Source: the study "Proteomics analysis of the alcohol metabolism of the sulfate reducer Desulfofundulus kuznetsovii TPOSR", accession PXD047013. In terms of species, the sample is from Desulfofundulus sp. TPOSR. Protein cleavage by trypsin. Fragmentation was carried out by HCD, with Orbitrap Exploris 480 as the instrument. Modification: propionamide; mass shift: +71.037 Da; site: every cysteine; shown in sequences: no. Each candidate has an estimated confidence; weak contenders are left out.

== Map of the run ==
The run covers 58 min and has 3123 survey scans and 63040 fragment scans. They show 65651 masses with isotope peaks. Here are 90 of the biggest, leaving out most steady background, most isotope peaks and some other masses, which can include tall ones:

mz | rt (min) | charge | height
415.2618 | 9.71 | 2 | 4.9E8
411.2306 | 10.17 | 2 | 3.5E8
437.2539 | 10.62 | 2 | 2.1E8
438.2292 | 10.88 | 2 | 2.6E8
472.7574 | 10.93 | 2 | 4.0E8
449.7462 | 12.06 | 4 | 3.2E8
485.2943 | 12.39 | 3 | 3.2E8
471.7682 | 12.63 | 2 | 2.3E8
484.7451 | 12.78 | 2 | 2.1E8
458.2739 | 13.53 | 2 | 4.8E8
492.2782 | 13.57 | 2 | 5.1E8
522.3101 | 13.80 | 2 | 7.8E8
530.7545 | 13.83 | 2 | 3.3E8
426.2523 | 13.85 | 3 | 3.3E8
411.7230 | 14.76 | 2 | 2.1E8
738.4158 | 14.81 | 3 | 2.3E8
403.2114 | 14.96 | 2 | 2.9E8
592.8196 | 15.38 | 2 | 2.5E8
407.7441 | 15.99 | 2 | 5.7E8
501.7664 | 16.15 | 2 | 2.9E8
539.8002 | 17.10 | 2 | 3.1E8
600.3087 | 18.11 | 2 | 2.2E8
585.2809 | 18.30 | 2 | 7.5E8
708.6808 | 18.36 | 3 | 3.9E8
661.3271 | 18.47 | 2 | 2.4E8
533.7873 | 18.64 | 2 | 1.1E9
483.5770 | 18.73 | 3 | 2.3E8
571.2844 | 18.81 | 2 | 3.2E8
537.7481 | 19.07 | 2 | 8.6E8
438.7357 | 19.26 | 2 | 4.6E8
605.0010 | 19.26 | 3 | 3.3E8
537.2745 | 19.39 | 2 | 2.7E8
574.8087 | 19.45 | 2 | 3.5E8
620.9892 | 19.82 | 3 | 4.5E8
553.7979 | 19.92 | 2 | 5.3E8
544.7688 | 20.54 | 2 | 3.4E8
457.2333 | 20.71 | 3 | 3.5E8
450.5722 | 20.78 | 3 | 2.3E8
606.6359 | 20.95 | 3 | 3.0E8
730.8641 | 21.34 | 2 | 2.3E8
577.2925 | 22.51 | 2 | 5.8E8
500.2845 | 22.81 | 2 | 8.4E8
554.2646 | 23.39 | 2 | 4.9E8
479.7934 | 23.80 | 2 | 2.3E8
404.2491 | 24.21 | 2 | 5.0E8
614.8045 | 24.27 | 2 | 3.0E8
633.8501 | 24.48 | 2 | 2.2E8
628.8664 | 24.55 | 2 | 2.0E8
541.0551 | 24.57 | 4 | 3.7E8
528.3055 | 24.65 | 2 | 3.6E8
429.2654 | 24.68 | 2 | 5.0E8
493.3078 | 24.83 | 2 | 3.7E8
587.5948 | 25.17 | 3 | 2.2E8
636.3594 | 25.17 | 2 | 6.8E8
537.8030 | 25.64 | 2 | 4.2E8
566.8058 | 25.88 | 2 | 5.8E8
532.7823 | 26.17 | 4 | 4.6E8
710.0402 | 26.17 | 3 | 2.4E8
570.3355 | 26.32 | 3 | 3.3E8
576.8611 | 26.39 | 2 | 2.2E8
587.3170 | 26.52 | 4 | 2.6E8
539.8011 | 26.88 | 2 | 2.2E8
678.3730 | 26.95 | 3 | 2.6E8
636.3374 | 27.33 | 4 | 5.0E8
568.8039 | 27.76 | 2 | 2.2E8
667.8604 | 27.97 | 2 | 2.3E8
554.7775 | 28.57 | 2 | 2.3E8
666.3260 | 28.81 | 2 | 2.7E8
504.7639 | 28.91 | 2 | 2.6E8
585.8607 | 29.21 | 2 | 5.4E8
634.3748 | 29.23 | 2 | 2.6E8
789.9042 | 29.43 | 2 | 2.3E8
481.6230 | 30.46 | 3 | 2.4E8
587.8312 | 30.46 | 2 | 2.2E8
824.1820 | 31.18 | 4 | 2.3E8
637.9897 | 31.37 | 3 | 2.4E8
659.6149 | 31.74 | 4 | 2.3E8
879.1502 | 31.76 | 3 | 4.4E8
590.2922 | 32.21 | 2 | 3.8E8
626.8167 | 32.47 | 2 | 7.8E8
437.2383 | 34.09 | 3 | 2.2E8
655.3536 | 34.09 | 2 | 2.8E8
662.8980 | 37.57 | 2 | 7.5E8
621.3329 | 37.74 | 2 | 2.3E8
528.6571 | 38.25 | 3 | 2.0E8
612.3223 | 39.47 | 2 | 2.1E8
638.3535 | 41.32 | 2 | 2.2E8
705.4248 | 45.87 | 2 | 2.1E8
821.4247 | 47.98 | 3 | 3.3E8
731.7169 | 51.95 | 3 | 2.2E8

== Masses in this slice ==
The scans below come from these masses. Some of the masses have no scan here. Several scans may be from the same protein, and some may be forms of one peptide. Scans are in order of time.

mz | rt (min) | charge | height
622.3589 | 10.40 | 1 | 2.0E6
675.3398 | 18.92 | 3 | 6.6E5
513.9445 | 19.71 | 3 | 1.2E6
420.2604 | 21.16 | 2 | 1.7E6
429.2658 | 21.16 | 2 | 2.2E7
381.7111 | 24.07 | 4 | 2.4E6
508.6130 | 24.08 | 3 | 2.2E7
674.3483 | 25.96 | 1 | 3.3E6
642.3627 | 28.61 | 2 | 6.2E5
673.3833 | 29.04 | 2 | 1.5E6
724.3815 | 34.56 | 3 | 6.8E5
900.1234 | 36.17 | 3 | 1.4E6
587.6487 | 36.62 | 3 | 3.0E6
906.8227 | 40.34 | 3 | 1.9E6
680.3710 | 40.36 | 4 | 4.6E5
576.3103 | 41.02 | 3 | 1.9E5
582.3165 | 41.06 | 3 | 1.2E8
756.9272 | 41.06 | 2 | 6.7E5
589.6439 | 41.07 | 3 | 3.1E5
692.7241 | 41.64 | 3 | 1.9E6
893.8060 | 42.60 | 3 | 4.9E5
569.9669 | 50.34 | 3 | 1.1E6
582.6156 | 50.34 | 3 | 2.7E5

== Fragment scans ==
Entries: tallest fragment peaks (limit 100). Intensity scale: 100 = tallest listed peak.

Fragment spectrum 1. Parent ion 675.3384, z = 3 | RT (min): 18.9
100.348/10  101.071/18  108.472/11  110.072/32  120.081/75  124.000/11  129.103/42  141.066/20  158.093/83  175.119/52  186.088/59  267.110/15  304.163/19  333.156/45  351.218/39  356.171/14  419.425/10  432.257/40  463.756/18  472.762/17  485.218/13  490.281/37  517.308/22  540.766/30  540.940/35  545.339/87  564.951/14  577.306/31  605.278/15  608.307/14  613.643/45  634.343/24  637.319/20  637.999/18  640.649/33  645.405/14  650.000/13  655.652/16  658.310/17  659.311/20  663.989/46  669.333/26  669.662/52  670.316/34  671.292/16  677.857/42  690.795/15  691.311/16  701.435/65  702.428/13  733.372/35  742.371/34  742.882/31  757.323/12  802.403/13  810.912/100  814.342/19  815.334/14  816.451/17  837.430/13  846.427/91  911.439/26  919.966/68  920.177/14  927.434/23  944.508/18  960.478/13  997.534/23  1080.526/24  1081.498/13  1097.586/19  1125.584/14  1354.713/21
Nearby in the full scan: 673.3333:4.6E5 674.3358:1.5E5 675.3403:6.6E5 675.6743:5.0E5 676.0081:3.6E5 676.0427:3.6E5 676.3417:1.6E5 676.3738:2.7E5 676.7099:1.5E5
Marked peaks:
y1 175.119
y2 304.163
y3 432.257
y4 545.339
y6 701.435
y6++ 351.218
y7 816.451
y8 944.508
y8++ 472.762
y9 1097.586
y11++ 634.343
y12 1354.713
y12++ 677.857
y13++ 742.371
y14++ 810.912
y15++ 846.427
y16++ 919.966
y16+++ 613.643
y17+++ 637.319
b2 186.088
b3 333.156
b7 757.323
b8 814.342
b9 927.434
b13++ 690.795
y8-H2O++ 463.756
y9-NH3 1080.526
y9-NH3++ 540.766
y13-H2O++ 733.372
y14-NH3++ 802.403
y15-H2O++ 837.430
y16-NH3++ 911.439
a2 158.093
parent-H2O+++ 669.333
parent-NH3+++ 669.662
int HE 267.110
int FAH 356.171
int FAHE 485.218
Imm-Q 101.071
Imm-H 110.072
Imm-F 120.081
Shortlist:
1) NAFAHESGIH(ox)QDGVLKER | 90%
Source protein: 2-isopropylmalate synthase (leuA, A0A1M6E579, Desulfofundulus thermosubterraneus)

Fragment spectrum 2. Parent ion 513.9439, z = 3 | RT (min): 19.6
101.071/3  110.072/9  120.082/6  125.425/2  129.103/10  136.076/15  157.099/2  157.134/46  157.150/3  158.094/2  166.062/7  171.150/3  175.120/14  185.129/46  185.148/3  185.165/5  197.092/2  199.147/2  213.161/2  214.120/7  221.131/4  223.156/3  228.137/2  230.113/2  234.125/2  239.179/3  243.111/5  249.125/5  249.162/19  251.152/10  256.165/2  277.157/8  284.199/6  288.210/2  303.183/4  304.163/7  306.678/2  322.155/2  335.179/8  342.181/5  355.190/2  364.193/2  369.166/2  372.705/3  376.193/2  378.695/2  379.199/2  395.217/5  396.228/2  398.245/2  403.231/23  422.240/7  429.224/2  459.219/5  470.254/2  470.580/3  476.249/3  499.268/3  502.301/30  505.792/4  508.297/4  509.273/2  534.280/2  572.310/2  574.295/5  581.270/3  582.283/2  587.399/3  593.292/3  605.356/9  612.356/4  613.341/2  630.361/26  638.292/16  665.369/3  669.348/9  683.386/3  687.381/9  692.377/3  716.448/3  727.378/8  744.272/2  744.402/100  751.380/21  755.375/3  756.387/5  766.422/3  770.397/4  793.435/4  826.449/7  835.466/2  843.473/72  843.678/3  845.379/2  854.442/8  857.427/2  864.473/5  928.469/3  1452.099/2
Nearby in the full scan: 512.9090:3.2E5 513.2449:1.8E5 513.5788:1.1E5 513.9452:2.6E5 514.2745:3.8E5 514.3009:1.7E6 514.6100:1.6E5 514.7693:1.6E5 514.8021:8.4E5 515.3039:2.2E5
Marked peaks:
y1 175.120
y2 322.155
y3 459.219
y3++ 230.113
y5 669.348
y5++ 335.179
y6 756.387
y6++ 378.695
y7 857.427
y7++ 429.224
y8 928.469
y12+++ 476.249
b2 251.152
b4 499.268
b5 612.356
b5++ 306.678
b6 683.386
y1-NH3 158.094
y3-CH4SO 395.217
y5-CH4SO 605.356
y5-CH4SO++ 303.183
y7-CH4SO 793.435
y8-CH4SO 864.473
b6-H2O 665.369
b7-H2O 766.422
a2 223.156
Imm-H 110.072
Imm-F 120.082
Shortlist:
1) IHTFIATSPIHM(ox)R | 90%
Source protein: 2-isopropylmalate synthase (leuA, A0A1M6E579, Desulfofundulus thermosubterraneus)
Further peaks fit a co-eluting peptide: ALVNQVVER [z=2] - b2 185.129, b3 284.199, y2 304.163, y3 403.231, y4 502.301, y5 630.361, y6 744.402, y7 843.473

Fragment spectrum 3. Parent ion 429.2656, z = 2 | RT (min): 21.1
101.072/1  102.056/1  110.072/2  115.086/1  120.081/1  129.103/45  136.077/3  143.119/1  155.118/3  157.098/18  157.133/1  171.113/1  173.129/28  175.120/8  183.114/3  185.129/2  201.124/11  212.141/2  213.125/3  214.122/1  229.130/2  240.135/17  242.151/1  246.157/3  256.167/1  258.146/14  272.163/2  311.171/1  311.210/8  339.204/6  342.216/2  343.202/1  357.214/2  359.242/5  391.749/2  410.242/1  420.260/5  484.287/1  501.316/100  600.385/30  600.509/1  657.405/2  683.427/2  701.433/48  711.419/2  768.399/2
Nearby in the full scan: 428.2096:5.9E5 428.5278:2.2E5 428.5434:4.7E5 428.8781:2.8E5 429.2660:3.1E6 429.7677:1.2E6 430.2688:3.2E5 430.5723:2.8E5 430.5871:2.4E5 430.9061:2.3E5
Marked peaks:
y1 175.120
y2 246.157
y3 359.242
y5 501.316
y6 600.385
y7 701.433
b2 157.098
b3 258.146
b4 357.214
y2-NH3 229.130
y3-NH3 342.216
y5-NH3 484.287
y7-H2O 683.427
y8-H2O++ 391.749
b3-H2O 240.135
b4-H2O 339.204
b5-H2O 410.242
a2 129.103
parent-H2O++ 420.260
int VA-CO 143.119
int AL-CO 157.133
int VA 171.113
int VT-CO 173.129
int VT-H2O 183.114
int AL 185.129
int VT 201.124
int VAA 242.151
int AAL 256.167
int TVA 272.163
Shortlist:
1) GVTVAALAR | 99%
Source protein: 2-isopropylmalate synthase (leuA, A0A1M6E579, Desulfofundulus thermosubterraneus)

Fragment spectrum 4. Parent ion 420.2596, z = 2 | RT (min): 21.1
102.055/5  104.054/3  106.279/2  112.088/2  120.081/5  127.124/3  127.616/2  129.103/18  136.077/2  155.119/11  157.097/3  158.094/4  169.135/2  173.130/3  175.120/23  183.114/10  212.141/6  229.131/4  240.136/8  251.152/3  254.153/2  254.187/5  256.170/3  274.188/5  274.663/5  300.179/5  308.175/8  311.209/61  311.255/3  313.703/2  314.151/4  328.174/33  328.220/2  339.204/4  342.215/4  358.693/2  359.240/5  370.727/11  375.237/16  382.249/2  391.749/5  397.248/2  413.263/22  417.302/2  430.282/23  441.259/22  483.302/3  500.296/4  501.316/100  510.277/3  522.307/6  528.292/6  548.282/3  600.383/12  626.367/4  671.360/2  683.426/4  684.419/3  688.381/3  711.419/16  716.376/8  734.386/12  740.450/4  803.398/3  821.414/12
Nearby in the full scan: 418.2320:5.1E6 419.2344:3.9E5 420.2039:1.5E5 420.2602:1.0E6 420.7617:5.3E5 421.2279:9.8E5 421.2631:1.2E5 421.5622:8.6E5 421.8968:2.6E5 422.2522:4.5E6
Against scan 3, this peptide measures about 18.01 Da lighter. Shared peaks include that scan's b2, y1, y3, y5 and y6. Shifted by that mass: scan 3's b3 to 240.136, b4 to 339.204, y7 to 683.426.
Marked peaks:
y1 175.120
y3 359.240
y4 430.282
y5 501.316
y6 600.383
y7 683.426
y7++ 342.215
y8++ 391.749
b2 157.097
b3 240.136
b4 339.204
y1-NH3 158.094
y2-NH3 229.131
a2 129.103
a3 212.141
a4 311.209
int T(-h2o)VA 254.153
Imm-R-NH3 112.088
Shortlist:
1) GVT(-h2o)VAALAR | 90%
Source protein: 2-isopropylmalate synthase (leuA, A0A1M6E579, Desulfofundulus thermosubterraneus)

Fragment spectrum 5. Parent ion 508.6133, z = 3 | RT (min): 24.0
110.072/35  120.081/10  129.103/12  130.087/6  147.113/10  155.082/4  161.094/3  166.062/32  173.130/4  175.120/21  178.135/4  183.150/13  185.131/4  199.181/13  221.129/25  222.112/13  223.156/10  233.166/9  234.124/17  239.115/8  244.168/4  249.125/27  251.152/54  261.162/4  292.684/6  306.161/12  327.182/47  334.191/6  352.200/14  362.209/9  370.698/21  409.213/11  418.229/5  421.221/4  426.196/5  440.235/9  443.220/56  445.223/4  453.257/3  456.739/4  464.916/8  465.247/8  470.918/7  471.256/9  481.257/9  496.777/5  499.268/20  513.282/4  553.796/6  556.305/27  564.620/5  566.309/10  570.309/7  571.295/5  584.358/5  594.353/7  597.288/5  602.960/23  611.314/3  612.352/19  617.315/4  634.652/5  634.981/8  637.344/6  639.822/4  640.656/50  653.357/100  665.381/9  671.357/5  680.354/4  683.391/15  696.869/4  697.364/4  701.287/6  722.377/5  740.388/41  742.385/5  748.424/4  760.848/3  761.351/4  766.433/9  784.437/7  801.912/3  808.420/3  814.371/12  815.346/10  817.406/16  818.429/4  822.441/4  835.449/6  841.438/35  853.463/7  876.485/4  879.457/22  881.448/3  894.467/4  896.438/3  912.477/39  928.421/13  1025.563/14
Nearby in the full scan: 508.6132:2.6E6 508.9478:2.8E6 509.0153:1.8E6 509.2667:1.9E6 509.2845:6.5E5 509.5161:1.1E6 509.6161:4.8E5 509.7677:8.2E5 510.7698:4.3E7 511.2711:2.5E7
Compared with scan 2, this peptide measures about 15.99 Da lighter. Shared peaks include that scan's b2, b4, b5, b6 and y1. Moved by the same mass, divided by the ion's charge: that scan's y2 to 306.161, y3 to 443.220, y3++ to 222.112, y5 to 653.357, y5++ to 327.182.
Marked peaks:
y1 175.120
y2 306.161
y3 443.220
y3++ 222.112
y4 556.305
y5 653.357
y5++ 327.182
y6 740.388
y6++ 370.698
y7 841.438
y7++ 421.221
y8 912.477
y8++ 456.739
y9 1025.563
y9++ 513.282
y11++ 637.344
y12+++ 470.918
b2 251.152
b3 352.200
b4 499.268
b5 612.352
b6 683.391
b7 784.437
y3-NH3 426.196
y6-H2O 722.377
y8-H2O 894.467
y12-H2O++ 696.869
y12-NH3++ 697.364
b3-H2O 334.191
b4-H2O 481.257
b6-H2O 665.381
b7-H2O 766.433
b8-H2O 853.463
a2 223.156
a5 584.358
int IA 185.131
int TF-CO 221.129
int FI-CO 233.166
int HT 239.115
int TF 249.125
int FI 261.162
int TFI 362.209
Imm-H 110.072
Imm-F 120.081
y12+++ 13C 471.256
Shortlist:
1) IHTFIATSPIHMR | 99%
Source protein: 2-isopropylmalate synthase (leuA, A0A1M6E579, Desulfofundulus thermosubterraneus)

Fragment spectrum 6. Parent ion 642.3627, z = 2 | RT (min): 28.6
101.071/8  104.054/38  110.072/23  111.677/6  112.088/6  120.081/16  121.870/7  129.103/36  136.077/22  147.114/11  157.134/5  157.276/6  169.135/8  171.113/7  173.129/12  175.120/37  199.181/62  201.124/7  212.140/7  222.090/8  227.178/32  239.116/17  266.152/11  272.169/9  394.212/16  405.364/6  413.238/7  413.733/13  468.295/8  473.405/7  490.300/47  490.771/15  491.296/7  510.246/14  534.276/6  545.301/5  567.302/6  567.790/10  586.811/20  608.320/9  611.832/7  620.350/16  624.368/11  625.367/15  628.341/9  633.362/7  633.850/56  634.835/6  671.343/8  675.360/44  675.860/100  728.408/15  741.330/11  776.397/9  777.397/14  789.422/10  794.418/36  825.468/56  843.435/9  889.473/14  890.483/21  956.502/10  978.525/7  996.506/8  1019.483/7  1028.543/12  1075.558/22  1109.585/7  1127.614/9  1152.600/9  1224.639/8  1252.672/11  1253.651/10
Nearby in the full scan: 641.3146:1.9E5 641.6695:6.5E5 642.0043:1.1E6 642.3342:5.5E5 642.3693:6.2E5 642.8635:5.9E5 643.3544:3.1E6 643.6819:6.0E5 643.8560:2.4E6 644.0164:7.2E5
Marked peaks:
y1 175.120
y4 490.300
y8 1028.543
y9 1127.614
b6 794.418
b8 996.506
b9 1109.585
b6-H2O 776.397
b6-NH3 777.397
parent-H2O++ 633.362
parent-NH3++ 633.850
Imm-R-NH3 112.088
Imm-F 120.081
Imm-Y 136.077
Shortlist:
1) RVYIFDTTLR | 95%
Source protein: 2-isopropylmalate synthase (leuA, A0A1M6E579, Desulfofundulus thermosubterraneus)

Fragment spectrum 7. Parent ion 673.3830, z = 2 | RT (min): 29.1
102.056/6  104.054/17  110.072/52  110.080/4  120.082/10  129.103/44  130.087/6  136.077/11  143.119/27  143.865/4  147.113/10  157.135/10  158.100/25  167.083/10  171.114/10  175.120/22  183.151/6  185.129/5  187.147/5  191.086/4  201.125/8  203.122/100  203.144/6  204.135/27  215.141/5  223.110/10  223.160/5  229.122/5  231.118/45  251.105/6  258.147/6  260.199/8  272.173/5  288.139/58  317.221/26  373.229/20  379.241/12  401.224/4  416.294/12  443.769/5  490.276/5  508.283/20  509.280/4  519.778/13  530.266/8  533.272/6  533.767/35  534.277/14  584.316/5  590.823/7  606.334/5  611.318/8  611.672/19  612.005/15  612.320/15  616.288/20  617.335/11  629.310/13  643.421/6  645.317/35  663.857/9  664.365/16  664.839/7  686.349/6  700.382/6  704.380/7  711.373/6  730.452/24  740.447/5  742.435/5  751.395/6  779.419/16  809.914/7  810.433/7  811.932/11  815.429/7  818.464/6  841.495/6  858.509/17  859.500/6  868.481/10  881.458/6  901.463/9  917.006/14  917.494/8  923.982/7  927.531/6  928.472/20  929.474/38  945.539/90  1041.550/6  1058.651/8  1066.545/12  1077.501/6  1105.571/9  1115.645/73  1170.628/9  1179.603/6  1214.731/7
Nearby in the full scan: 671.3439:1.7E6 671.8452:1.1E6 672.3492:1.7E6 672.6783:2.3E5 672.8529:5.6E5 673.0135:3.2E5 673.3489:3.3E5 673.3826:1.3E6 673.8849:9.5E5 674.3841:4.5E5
Marked peaks:
y1 147.113
y2 204.135
y3 317.221
y4 416.294
y6 643.421
y7 730.452
y8 858.509
y9 945.539
y11 1115.645
y12 1214.731
b2 231.118
b3 288.139
b4 401.224
y1-H2O 129.103
y1-NH3 130.087
y8-NH3 841.495
y9-H2O 927.531
a2 203.122
a4 373.229
int GIS 258.147
Imm-M 104.054
Shortlist:
1) MVGISQSNLVLGK | 99%
Source protein: 2-isopropylmalate synthase (leuA, A0A1M6E579, Desulfofundulus thermosubterraneus)

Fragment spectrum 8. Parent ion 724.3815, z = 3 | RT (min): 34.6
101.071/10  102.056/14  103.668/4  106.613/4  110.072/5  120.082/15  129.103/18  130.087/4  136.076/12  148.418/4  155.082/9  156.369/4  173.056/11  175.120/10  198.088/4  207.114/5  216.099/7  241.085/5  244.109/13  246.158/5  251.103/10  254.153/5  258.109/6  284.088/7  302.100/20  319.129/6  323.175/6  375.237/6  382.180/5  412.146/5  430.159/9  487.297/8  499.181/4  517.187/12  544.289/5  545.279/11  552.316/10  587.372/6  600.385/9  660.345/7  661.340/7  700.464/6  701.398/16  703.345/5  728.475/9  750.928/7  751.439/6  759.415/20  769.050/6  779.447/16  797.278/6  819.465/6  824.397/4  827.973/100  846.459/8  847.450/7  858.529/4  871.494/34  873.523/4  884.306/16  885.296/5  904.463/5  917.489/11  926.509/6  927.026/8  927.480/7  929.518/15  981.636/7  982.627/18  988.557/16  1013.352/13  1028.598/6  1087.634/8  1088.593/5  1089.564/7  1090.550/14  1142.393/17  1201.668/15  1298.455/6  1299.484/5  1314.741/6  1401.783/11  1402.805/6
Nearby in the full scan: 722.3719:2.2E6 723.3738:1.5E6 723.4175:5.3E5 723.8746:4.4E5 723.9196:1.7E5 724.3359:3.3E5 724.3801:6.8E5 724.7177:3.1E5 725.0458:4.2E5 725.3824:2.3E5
Marked peaks:
y1 175.120
y2 246.158
y4 487.297
y5 600.385
y6 728.475
y8 988.557
y9 1087.634
y10 1201.668
y11 1314.741
y12 1401.783
y12++ 701.398
y13++ 750.928
y14++ 779.447
y15++ 827.973
y16++ 871.494
b2 173.056
b3 302.100
b4 430.159
b5 517.187
y15-NH3++ 819.465
y17-H2O++ 926.509
b3-H2O 284.088
b4-H2O 412.146
b5-H2O 499.181
int PG 155.082
int QS-H2O 198.088
int QS 216.099
int PGV 254.153
int EQ 258.109
Imm-Q 101.071
Imm-E 102.056
Shortlist:
1) DGEQSPGVSLNVMEKLQIAR | 99%
Source protein: 2-isopropylmalate synthase (leuA, A0A1M6E579, Desulfofundulus thermosubterraneus)

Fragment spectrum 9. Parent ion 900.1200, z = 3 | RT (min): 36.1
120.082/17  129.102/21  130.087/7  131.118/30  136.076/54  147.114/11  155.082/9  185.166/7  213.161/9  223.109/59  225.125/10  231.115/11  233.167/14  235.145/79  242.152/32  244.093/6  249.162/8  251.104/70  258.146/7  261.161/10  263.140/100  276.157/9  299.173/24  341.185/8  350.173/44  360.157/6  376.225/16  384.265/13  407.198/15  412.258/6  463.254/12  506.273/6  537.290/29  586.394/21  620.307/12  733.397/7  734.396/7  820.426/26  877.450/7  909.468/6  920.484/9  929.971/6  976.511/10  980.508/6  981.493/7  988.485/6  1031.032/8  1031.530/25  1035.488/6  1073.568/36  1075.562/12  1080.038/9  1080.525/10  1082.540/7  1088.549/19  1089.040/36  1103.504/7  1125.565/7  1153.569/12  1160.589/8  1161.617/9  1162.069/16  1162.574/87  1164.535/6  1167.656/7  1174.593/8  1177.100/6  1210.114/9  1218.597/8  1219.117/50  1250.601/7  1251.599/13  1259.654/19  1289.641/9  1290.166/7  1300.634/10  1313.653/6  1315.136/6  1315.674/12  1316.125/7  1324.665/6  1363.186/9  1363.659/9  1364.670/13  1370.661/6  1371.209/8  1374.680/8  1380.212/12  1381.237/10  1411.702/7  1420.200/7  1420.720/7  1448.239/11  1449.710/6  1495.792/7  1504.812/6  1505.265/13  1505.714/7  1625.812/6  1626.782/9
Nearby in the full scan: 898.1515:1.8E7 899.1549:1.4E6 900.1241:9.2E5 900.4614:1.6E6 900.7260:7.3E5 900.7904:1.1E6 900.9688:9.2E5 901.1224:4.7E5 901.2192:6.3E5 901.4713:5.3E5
Marked peaks:
y1 147.114
y2 276.157
y3 407.198
y4 506.273
y5 620.307
y6 733.397
y7 820.426
y9 976.511
y10 1073.568
y10++ 537.290
y11 1160.589
y17++ 929.971
y18++ 980.508
y19++ 1031.032
y20++ 1088.549
y21++ 1162.069
y22++ 1218.597
b2 263.140
b3 376.225
b14 1625.812
y1-H2O 129.102
y1-NH3 130.087
y2-H2O 258.146
y20-NH3++ 1080.038
y21-NH3++ 1153.569
y22-NH3++ 1210.114
b19-NH3++ 1031.530
a2 235.145
int SPGV 341.185
Imm-F 120.082
Imm-Y 136.076
Shortlist:
1) VYIFDTTLRDGEQSPGVSLNVMEK | 99%
Source protein: 2-isopropylmalate synthase (leuA, A0A1M6E579, Desulfofundulus thermosubterraneus)

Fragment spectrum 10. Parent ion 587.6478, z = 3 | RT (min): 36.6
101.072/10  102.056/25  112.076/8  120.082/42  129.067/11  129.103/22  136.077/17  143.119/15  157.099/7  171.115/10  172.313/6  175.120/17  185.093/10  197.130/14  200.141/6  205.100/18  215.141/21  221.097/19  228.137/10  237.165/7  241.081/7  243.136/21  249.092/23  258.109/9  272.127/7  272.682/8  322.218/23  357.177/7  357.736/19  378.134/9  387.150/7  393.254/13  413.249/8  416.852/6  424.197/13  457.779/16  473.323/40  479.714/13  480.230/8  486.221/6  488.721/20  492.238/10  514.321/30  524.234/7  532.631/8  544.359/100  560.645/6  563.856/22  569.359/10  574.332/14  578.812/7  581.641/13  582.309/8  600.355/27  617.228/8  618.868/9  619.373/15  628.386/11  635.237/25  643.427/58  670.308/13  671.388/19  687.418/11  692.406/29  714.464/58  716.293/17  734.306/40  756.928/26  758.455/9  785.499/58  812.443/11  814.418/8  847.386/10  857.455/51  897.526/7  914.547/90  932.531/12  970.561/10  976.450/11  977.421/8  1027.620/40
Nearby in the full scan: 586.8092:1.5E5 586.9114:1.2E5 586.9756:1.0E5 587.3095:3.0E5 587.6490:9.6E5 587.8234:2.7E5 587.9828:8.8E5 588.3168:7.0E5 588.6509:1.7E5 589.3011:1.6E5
Marked peaks:
y1 175.120
y4 473.323
y4++ 237.165
y5 544.359
y5++ 272.682
y6 643.427
y6++ 322.218
y7 714.464
y7++ 357.736
y8 785.499
y8++ 393.254
y9 914.547
y9++ 457.779
y10 1027.620
y10++ 514.321
y11++ 563.856
y13++ 692.406
y14++ 756.928
b2 249.092
b3 378.134
b5 635.237
b6 734.306
b7 847.386
y9-NH3 897.526
y12-H2O++ 618.868
y12-NH3++ 619.373
b2-CH4SO 185.093
b5-H2O 617.228
b6-CH4SO 670.308
b6-H2O 716.293
a2 221.097
parent-H2O+++ 581.641
int AV-CO 143.119
int AV 171.115
int QV-CO 200.141
int IE-CO 215.141
int QV 228.137
int IE 243.136
int EQ 258.109
int EAA 272.127
int EQV 357.177
int EEQ 387.150
int EEQV 486.221
Imm-Q 101.072
Imm-E 102.056
Shortlist:
1) M(ox)TEEQVIEAAVAAVKR | 99%
Source protein: 2-isopropylmalate synthase (leuA, A0A1M6E579, Desulfofundulus thermosubterraneus)

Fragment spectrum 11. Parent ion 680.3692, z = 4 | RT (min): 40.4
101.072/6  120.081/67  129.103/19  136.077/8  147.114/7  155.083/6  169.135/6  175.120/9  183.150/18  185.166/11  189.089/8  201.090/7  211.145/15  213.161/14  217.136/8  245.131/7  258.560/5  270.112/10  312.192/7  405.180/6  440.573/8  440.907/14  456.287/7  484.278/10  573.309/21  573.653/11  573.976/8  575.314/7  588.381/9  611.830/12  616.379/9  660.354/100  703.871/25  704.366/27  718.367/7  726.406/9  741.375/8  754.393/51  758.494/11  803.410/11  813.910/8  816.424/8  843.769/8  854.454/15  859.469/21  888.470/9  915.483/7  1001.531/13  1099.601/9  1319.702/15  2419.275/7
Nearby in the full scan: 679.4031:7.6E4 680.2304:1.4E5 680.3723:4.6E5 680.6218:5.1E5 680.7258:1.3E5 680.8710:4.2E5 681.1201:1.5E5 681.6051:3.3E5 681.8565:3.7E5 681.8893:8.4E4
Marked peaks:
y1 175.120
y5 588.381
y7 758.494
y11++ 611.830
y12 1319.702
y12++ 660.354
y12+++ 440.573
y13++ 703.871
y14++ 754.393
y16++ 859.469
y16+++ 573.309
b5 484.278
b7 726.406
b9 854.454
b10 1001.531
a5 456.287
int PG 155.083
int PI-CO 183.150
int VI-CO 185.166
int TS 189.089
int PI 211.145
int VI 213.161
int FP-CO 217.136
int FP 245.131
int PGD 270.112
int PIT 312.192
int EAGF 405.180
Imm-F 120.081
Imm-Y 136.077
y12+++ 13C 440.907
y13++ 13C 704.366
Shortlist:
1) LGVDVIEAGFPITSPGDYEAVKTIAR | 90%
Source protein: 2-isopropylmalate synthase (leuA, A0A1M6E579, Desulfofundulus thermosubterraneus)

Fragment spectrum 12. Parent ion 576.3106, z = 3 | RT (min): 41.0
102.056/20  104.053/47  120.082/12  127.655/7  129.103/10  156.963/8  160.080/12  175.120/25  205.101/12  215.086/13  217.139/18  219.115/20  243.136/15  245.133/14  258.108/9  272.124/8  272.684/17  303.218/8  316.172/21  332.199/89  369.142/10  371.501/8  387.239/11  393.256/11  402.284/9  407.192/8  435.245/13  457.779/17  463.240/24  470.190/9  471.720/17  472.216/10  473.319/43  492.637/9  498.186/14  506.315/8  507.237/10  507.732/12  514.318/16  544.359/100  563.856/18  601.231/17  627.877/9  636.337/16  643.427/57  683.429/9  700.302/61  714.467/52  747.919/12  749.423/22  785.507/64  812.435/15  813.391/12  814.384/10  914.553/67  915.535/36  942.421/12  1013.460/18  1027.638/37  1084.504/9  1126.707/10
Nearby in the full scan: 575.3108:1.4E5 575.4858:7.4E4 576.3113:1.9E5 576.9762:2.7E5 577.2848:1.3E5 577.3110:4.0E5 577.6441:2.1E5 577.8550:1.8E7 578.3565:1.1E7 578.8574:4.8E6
Marked peaks:
y1 175.120
y2 303.218
y3 402.284
y4 473.319
y5 544.359
y5++ 272.684
y6 643.427
y7 714.467
y8 785.507
y8++ 393.256
y9 914.553
y9++ 457.779
y10 1027.638
y10++ 514.318
y11 1126.707
y11++ 563.856
y12++ 627.877
b5 601.231
b6 700.302
b7 813.391
b8 942.421
b9 1013.460
b10 1084.504
int IE 243.136
int EQ 258.108
int EAA 272.124
int DPEQ 470.190
Imm-E 102.056
Imm-M 104.053
Shortlist:
1) MDPEQVIEAAVAAVKR | 99%
Source protein: a variant or close relative of 2-isopropylmalate synthase (leuA, A0A1M6E579, Desulfofundulus thermosubterraneus)

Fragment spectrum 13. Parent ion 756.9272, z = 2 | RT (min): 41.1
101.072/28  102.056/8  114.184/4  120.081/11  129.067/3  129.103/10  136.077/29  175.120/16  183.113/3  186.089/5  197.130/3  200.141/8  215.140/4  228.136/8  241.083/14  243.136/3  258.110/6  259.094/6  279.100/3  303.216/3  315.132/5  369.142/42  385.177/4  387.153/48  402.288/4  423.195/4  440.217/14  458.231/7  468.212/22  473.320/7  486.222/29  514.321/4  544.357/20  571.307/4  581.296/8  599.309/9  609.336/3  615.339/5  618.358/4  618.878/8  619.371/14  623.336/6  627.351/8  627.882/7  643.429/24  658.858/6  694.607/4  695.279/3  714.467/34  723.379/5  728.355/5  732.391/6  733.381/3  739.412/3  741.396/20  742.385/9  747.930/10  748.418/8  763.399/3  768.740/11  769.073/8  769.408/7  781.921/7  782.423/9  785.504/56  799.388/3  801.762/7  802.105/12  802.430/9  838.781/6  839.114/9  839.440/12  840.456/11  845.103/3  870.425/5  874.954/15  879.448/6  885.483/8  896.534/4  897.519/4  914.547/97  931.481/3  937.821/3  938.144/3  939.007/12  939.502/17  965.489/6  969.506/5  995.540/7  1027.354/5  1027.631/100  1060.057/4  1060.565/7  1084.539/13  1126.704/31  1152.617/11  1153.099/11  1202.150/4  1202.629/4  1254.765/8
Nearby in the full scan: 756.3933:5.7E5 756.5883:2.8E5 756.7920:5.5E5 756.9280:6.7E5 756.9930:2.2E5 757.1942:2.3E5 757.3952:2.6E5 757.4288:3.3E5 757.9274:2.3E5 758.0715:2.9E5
Compared with scan 10, the neutral mass is about 248.08 Da lighter. The peaks in common include scan 10's y4, y5, y6, y7, y8, y9, y10 and y10++. Shifted by that mass: that scan's b5 to 387.153 (b3 here), b6 to 486.222 (b4 here), b7 to 599.309 (b5 here).
Marked peaks:
y1 175.120
y2 303.216
y3 402.288
y4 473.320
y5 544.357
y6 643.429
y7 714.467
y8 785.504
y9 914.547
y10 1027.631
y10++ 514.321
y11 1126.704
y12 1254.765
y12++ 627.882
b2 259.094
b3 387.153
b4 486.222
b5 599.309
b6 728.355
b7 799.388
b8 870.425
b9 969.506
y9-H2O 896.534
y9-NH3 897.519
y12-H2O++ 618.878
y12-NH3++ 619.371
b2-H2O 241.083
b3-H2O 369.142
b4-H2O 468.212
b5-H2O 581.296
a1 102.056
a4 458.231
parent-H2O++ 747.930
parent-NH3++ 748.418
int QV-CO 200.141
int IE-CO 215.140
int QV 228.136
int IE 243.136
int EQ 258.110
Imm-Q 101.072
Shortlist:
1) EEQVIEAAVAAVKR | 99%
Source protein: 2-isopropylmalate synthase (leuA, A0A1M6E579, Desulfofundulus thermosubterraneus)

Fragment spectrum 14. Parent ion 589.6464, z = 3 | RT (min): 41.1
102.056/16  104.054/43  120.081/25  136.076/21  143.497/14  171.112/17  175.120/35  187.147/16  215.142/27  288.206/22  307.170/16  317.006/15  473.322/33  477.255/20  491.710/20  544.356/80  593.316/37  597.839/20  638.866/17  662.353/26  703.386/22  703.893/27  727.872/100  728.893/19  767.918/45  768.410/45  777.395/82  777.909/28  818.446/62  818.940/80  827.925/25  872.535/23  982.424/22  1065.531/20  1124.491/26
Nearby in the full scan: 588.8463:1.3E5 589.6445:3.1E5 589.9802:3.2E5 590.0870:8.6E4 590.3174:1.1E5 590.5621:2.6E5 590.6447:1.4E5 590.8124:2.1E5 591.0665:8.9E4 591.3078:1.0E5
Against scan 10, this peptide measures about 6.00 Da heavier. Recurring here: that scan's y1, y4 and y5.
Marked peaks:
y1 175.120
y4 473.322
y5 544.356
y12++ 638.866
y13++ 703.386
y14++ 767.918
y15++ 818.446
b8 982.424
b10 1124.491
Imm-E 102.056
Imm-M 104.054
y13++ 13C 703.893
Shortlist:
1) MTEEQVIEAAVAAVKR, carrying a sodium ion in place of a proton (+21.982 Da) at an undetermined site | 90%
Source protein: 2-isopropylmalate synthase (leuA, A0A1M6E579, Desulfofundulus thermosubterraneus)

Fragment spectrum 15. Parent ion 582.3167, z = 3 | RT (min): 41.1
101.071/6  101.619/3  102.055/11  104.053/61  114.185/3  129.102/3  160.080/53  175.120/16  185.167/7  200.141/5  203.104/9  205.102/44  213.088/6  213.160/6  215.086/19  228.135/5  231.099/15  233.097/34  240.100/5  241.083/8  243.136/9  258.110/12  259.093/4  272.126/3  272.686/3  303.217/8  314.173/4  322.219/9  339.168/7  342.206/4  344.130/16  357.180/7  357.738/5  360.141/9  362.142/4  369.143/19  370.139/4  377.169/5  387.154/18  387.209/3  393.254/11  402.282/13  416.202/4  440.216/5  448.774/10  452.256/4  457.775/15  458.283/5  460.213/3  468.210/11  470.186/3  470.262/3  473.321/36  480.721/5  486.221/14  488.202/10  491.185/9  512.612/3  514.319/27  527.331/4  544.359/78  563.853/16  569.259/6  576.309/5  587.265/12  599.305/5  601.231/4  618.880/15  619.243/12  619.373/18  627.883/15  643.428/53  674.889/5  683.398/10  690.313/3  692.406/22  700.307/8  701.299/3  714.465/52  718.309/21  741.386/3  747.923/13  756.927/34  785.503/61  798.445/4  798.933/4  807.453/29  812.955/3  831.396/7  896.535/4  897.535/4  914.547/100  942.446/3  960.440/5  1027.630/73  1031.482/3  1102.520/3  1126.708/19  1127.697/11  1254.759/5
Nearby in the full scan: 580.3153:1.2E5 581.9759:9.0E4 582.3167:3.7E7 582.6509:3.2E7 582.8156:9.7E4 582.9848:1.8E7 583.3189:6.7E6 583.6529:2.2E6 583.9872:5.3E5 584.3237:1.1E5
Against scan 10, this peptide measures about 15.99 Da lighter. Shared peaks include that scan's y8++, y9, y9++, y10, y10++, y11++, y13++ and y14++. Moved by the same mass: that scan's b2 to 233.097, b3 to 362.142, b5 to 619.243, b6 to 718.309, b7 to 831.396.
Marked peaks:
y1 175.120
y2 303.217
y3 402.282
y4 473.321
y5 544.359
y5++ 272.686
y6 643.428
y6++ 322.219
y7 714.465
y7++ 357.738
y8 785.503
y8++ 393.254
y9 914.547
y9++ 457.775
y10 1027.630
y10++ 514.319
y11 1126.708
y11++ 563.853
y12 1254.759
y12++ 627.883
y13++ 692.406
y14++ 756.927
y15++ 807.453
b2 233.097
b3 362.142
b4 491.185
b5 619.243
b6 718.309
b7 831.396
b8 960.440
b9 1031.482
b10 1102.520
y5-NH3 527.331
y9-H2O 896.535
y9-H2O++ 448.774
y12-H2O++ 618.880
y12-NH3++ 619.373
y13-H2O++ 683.398
y14-H2O++ 747.923
y15-H2O++ 798.445
y15-NH3++ 798.933
b2-H2O 215.086
b3-H2O 344.130
b5-H2O 601.231
b6-H2O 700.307
a2 205.102
a6 690.313
parent-H2O+++ 576.309
int VI-CO 185.167
int QV-CO 200.141
int TE-CO 203.104
int TE-H2O 213.088
int VI 213.160
int QV 228.135
int TE 231.099
int EQ-H2O 240.100
int EE-H2O 241.083
int IE 243.136
int EQ 258.110
int EE 259.093
int EAA 272.126
int IEA 314.173
int EQV-H2O 339.168
int VIE 342.206
int EQV 357.180
int TEE 360.141
int EEQ-H2O 369.143
int EEQ 387.154
int EQVI 470.262
int EEQV 486.221
int TEEQ 488.202
Imm-Q 101.071
Imm-E 102.055
Imm-M 104.053
Shortlist:
1) MTEEQVIEAAVAAVKR | 99%
Source protein: 2-isopropylmalate synthase (leuA, A0A1M6E579, Desulfofundulus thermosubterraneus)

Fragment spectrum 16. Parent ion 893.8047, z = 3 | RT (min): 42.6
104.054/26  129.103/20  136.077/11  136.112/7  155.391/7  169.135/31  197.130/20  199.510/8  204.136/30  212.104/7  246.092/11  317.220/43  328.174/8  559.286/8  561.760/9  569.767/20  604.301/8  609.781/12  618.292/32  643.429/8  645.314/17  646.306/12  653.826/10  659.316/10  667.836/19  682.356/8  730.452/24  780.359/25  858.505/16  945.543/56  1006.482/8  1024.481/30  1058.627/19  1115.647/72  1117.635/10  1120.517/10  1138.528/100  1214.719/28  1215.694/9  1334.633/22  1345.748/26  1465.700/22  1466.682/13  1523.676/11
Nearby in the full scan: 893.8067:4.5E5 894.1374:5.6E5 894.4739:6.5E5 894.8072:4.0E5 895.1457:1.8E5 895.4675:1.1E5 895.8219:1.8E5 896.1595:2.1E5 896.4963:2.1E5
Relative to scan 7, this peptide measures about 1333.64 Da heavier. Recurring here: scan 7's y2, y3, y7, y8, y9, y11 and y12.
Marked peaks:
y2 204.136
y3 317.220
y7 730.452
y8 858.505
y9 945.543
y10 1058.627
y11 1115.647
y12 1214.719
y13 1345.748
b6 780.359
b8 1024.481
b9 1138.528
b9++ 569.767
b10++ 618.292
b11 1334.633
b11++ 667.836
b12 1465.700
y1-H2O 129.103
b8-H2O 1006.482
b9-H2O 1120.517
b10-NH3++ 609.781
b11-NH3++ 659.316
int PV-CO 169.135
int PV 197.130
int NP 212.104
int MN 246.092
Imm-M 104.054
Imm-Y 136.077
Shortlist:
1) ERTTYEIMNPVMVGISQSNLVLGK | 99%
Source protein: 2-isopropylmalate synthase (leuA, A0A1M6E579, Desulfofundulus thermosubterraneus)

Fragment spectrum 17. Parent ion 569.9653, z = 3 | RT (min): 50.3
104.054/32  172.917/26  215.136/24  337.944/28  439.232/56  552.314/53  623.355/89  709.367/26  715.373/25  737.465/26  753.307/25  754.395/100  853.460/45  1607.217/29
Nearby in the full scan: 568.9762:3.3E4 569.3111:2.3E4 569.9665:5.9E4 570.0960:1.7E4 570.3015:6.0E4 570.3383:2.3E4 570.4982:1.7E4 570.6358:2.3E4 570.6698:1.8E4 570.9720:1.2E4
Marked peaks:
y3 439.232
y4 552.314
y5 623.355
y6 754.395
y7 853.460
Imm-M 104.054
Shortlist:
1) AGNAALEEVVMALYTR | 90%
Source protein: 2-isopropylmalate synthase (leuA, A0A1M6E579, Desulfofundulus thermosubterraneus)

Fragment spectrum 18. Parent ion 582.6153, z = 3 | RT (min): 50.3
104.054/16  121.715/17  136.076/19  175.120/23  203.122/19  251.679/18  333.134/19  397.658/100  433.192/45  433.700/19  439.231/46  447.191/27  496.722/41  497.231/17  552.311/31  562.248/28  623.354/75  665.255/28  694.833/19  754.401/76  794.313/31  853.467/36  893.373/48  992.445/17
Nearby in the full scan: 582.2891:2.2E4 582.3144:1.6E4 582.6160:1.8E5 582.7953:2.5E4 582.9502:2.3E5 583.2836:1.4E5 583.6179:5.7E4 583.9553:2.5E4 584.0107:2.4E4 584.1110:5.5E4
Relative to scan 17, this peptide measures about 37.95 Da heavier. Recurring here: that scan's y3, y4, y5, y6 and y7.
Marked peaks:
y1 175.120
y3 439.231
y4 552.311
y5 623.354
y6 754.401
y7 853.467
b7 665.255
b8 794.313
b9 893.373
b10 992.445
Imm-M 104.054
Imm-Y 136.076
Shortlist:
1) AGNAALEEVVMALYTR + a calcium ion in place of two protons (+37.947 Da) (site open) | 90%
Source protein: 2-isopropylmalate synthase (leuA, A0A1M6E579, Desulfofundulus thermosubterraneus)

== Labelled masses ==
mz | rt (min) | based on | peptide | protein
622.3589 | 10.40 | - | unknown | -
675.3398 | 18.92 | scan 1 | NAFAHESGIH(ox)QDGVLKER | leuA
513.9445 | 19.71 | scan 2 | IHTFIATSPIHM(ox)R | leuA
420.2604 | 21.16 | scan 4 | GVT(-h2o)VAALAR | leuA
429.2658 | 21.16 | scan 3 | GVTVAALAR | leuA
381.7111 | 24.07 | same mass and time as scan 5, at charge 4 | IHTFIATSPIHMR | leuA
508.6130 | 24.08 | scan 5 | IHTFIATSPIHMR | leuA
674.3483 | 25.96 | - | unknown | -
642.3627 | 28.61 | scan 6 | RVYIFDTTLR | leuA
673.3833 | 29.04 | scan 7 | MVGISQSNLVLGK | leuA
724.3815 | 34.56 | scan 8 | DGEQSPGVSLNVMEKLQIAR | leuA
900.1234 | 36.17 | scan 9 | VYIFDTTLRDGEQSPGVSLNVMEK | leuA
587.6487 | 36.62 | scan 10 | M(ox)TEEQVIEAAVAAVKR | leuA
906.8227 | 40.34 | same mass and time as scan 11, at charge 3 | LGVDVIEAGFPITSPGDYEAVKTIAR | leuA
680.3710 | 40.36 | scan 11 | LGVDVIEAGFPITSPGDYEAVKTIAR | leuA
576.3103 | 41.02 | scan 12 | MDPEQVIEAAVAAVKR | a variant or close relative of leuA
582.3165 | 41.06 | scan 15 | MTEEQVIEAAVAAVKR | leuA
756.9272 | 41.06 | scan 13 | EEQVIEAAVAAVKR | leuA
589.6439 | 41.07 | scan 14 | MTEEQVIEAAVAAVKR plus a sodium ion in place of a proton (+21.982 Da), site not determined | leuA
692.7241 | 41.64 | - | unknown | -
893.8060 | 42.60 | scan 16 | ERTTYEIMNPVMVGISQSNLVLGK | leuA
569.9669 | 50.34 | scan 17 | AGNAALEEVVMALYTR | leuA
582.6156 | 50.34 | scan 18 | AGNAALEEVVMALYTR + a calcium ion in place of two protons (+37.947 Da) (site open) | leuA

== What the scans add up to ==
- Scans 1, 2, 3, 4, 5, 6, 7, 8, 9, 10, 11, 12, 13, 14, 15, 16, 17 and 18: 13 peptides of 2-isopropylmalate synthase (leuA, A0A1M6E579, Desulfofundulus thermosubterraneus) or of its close relatives.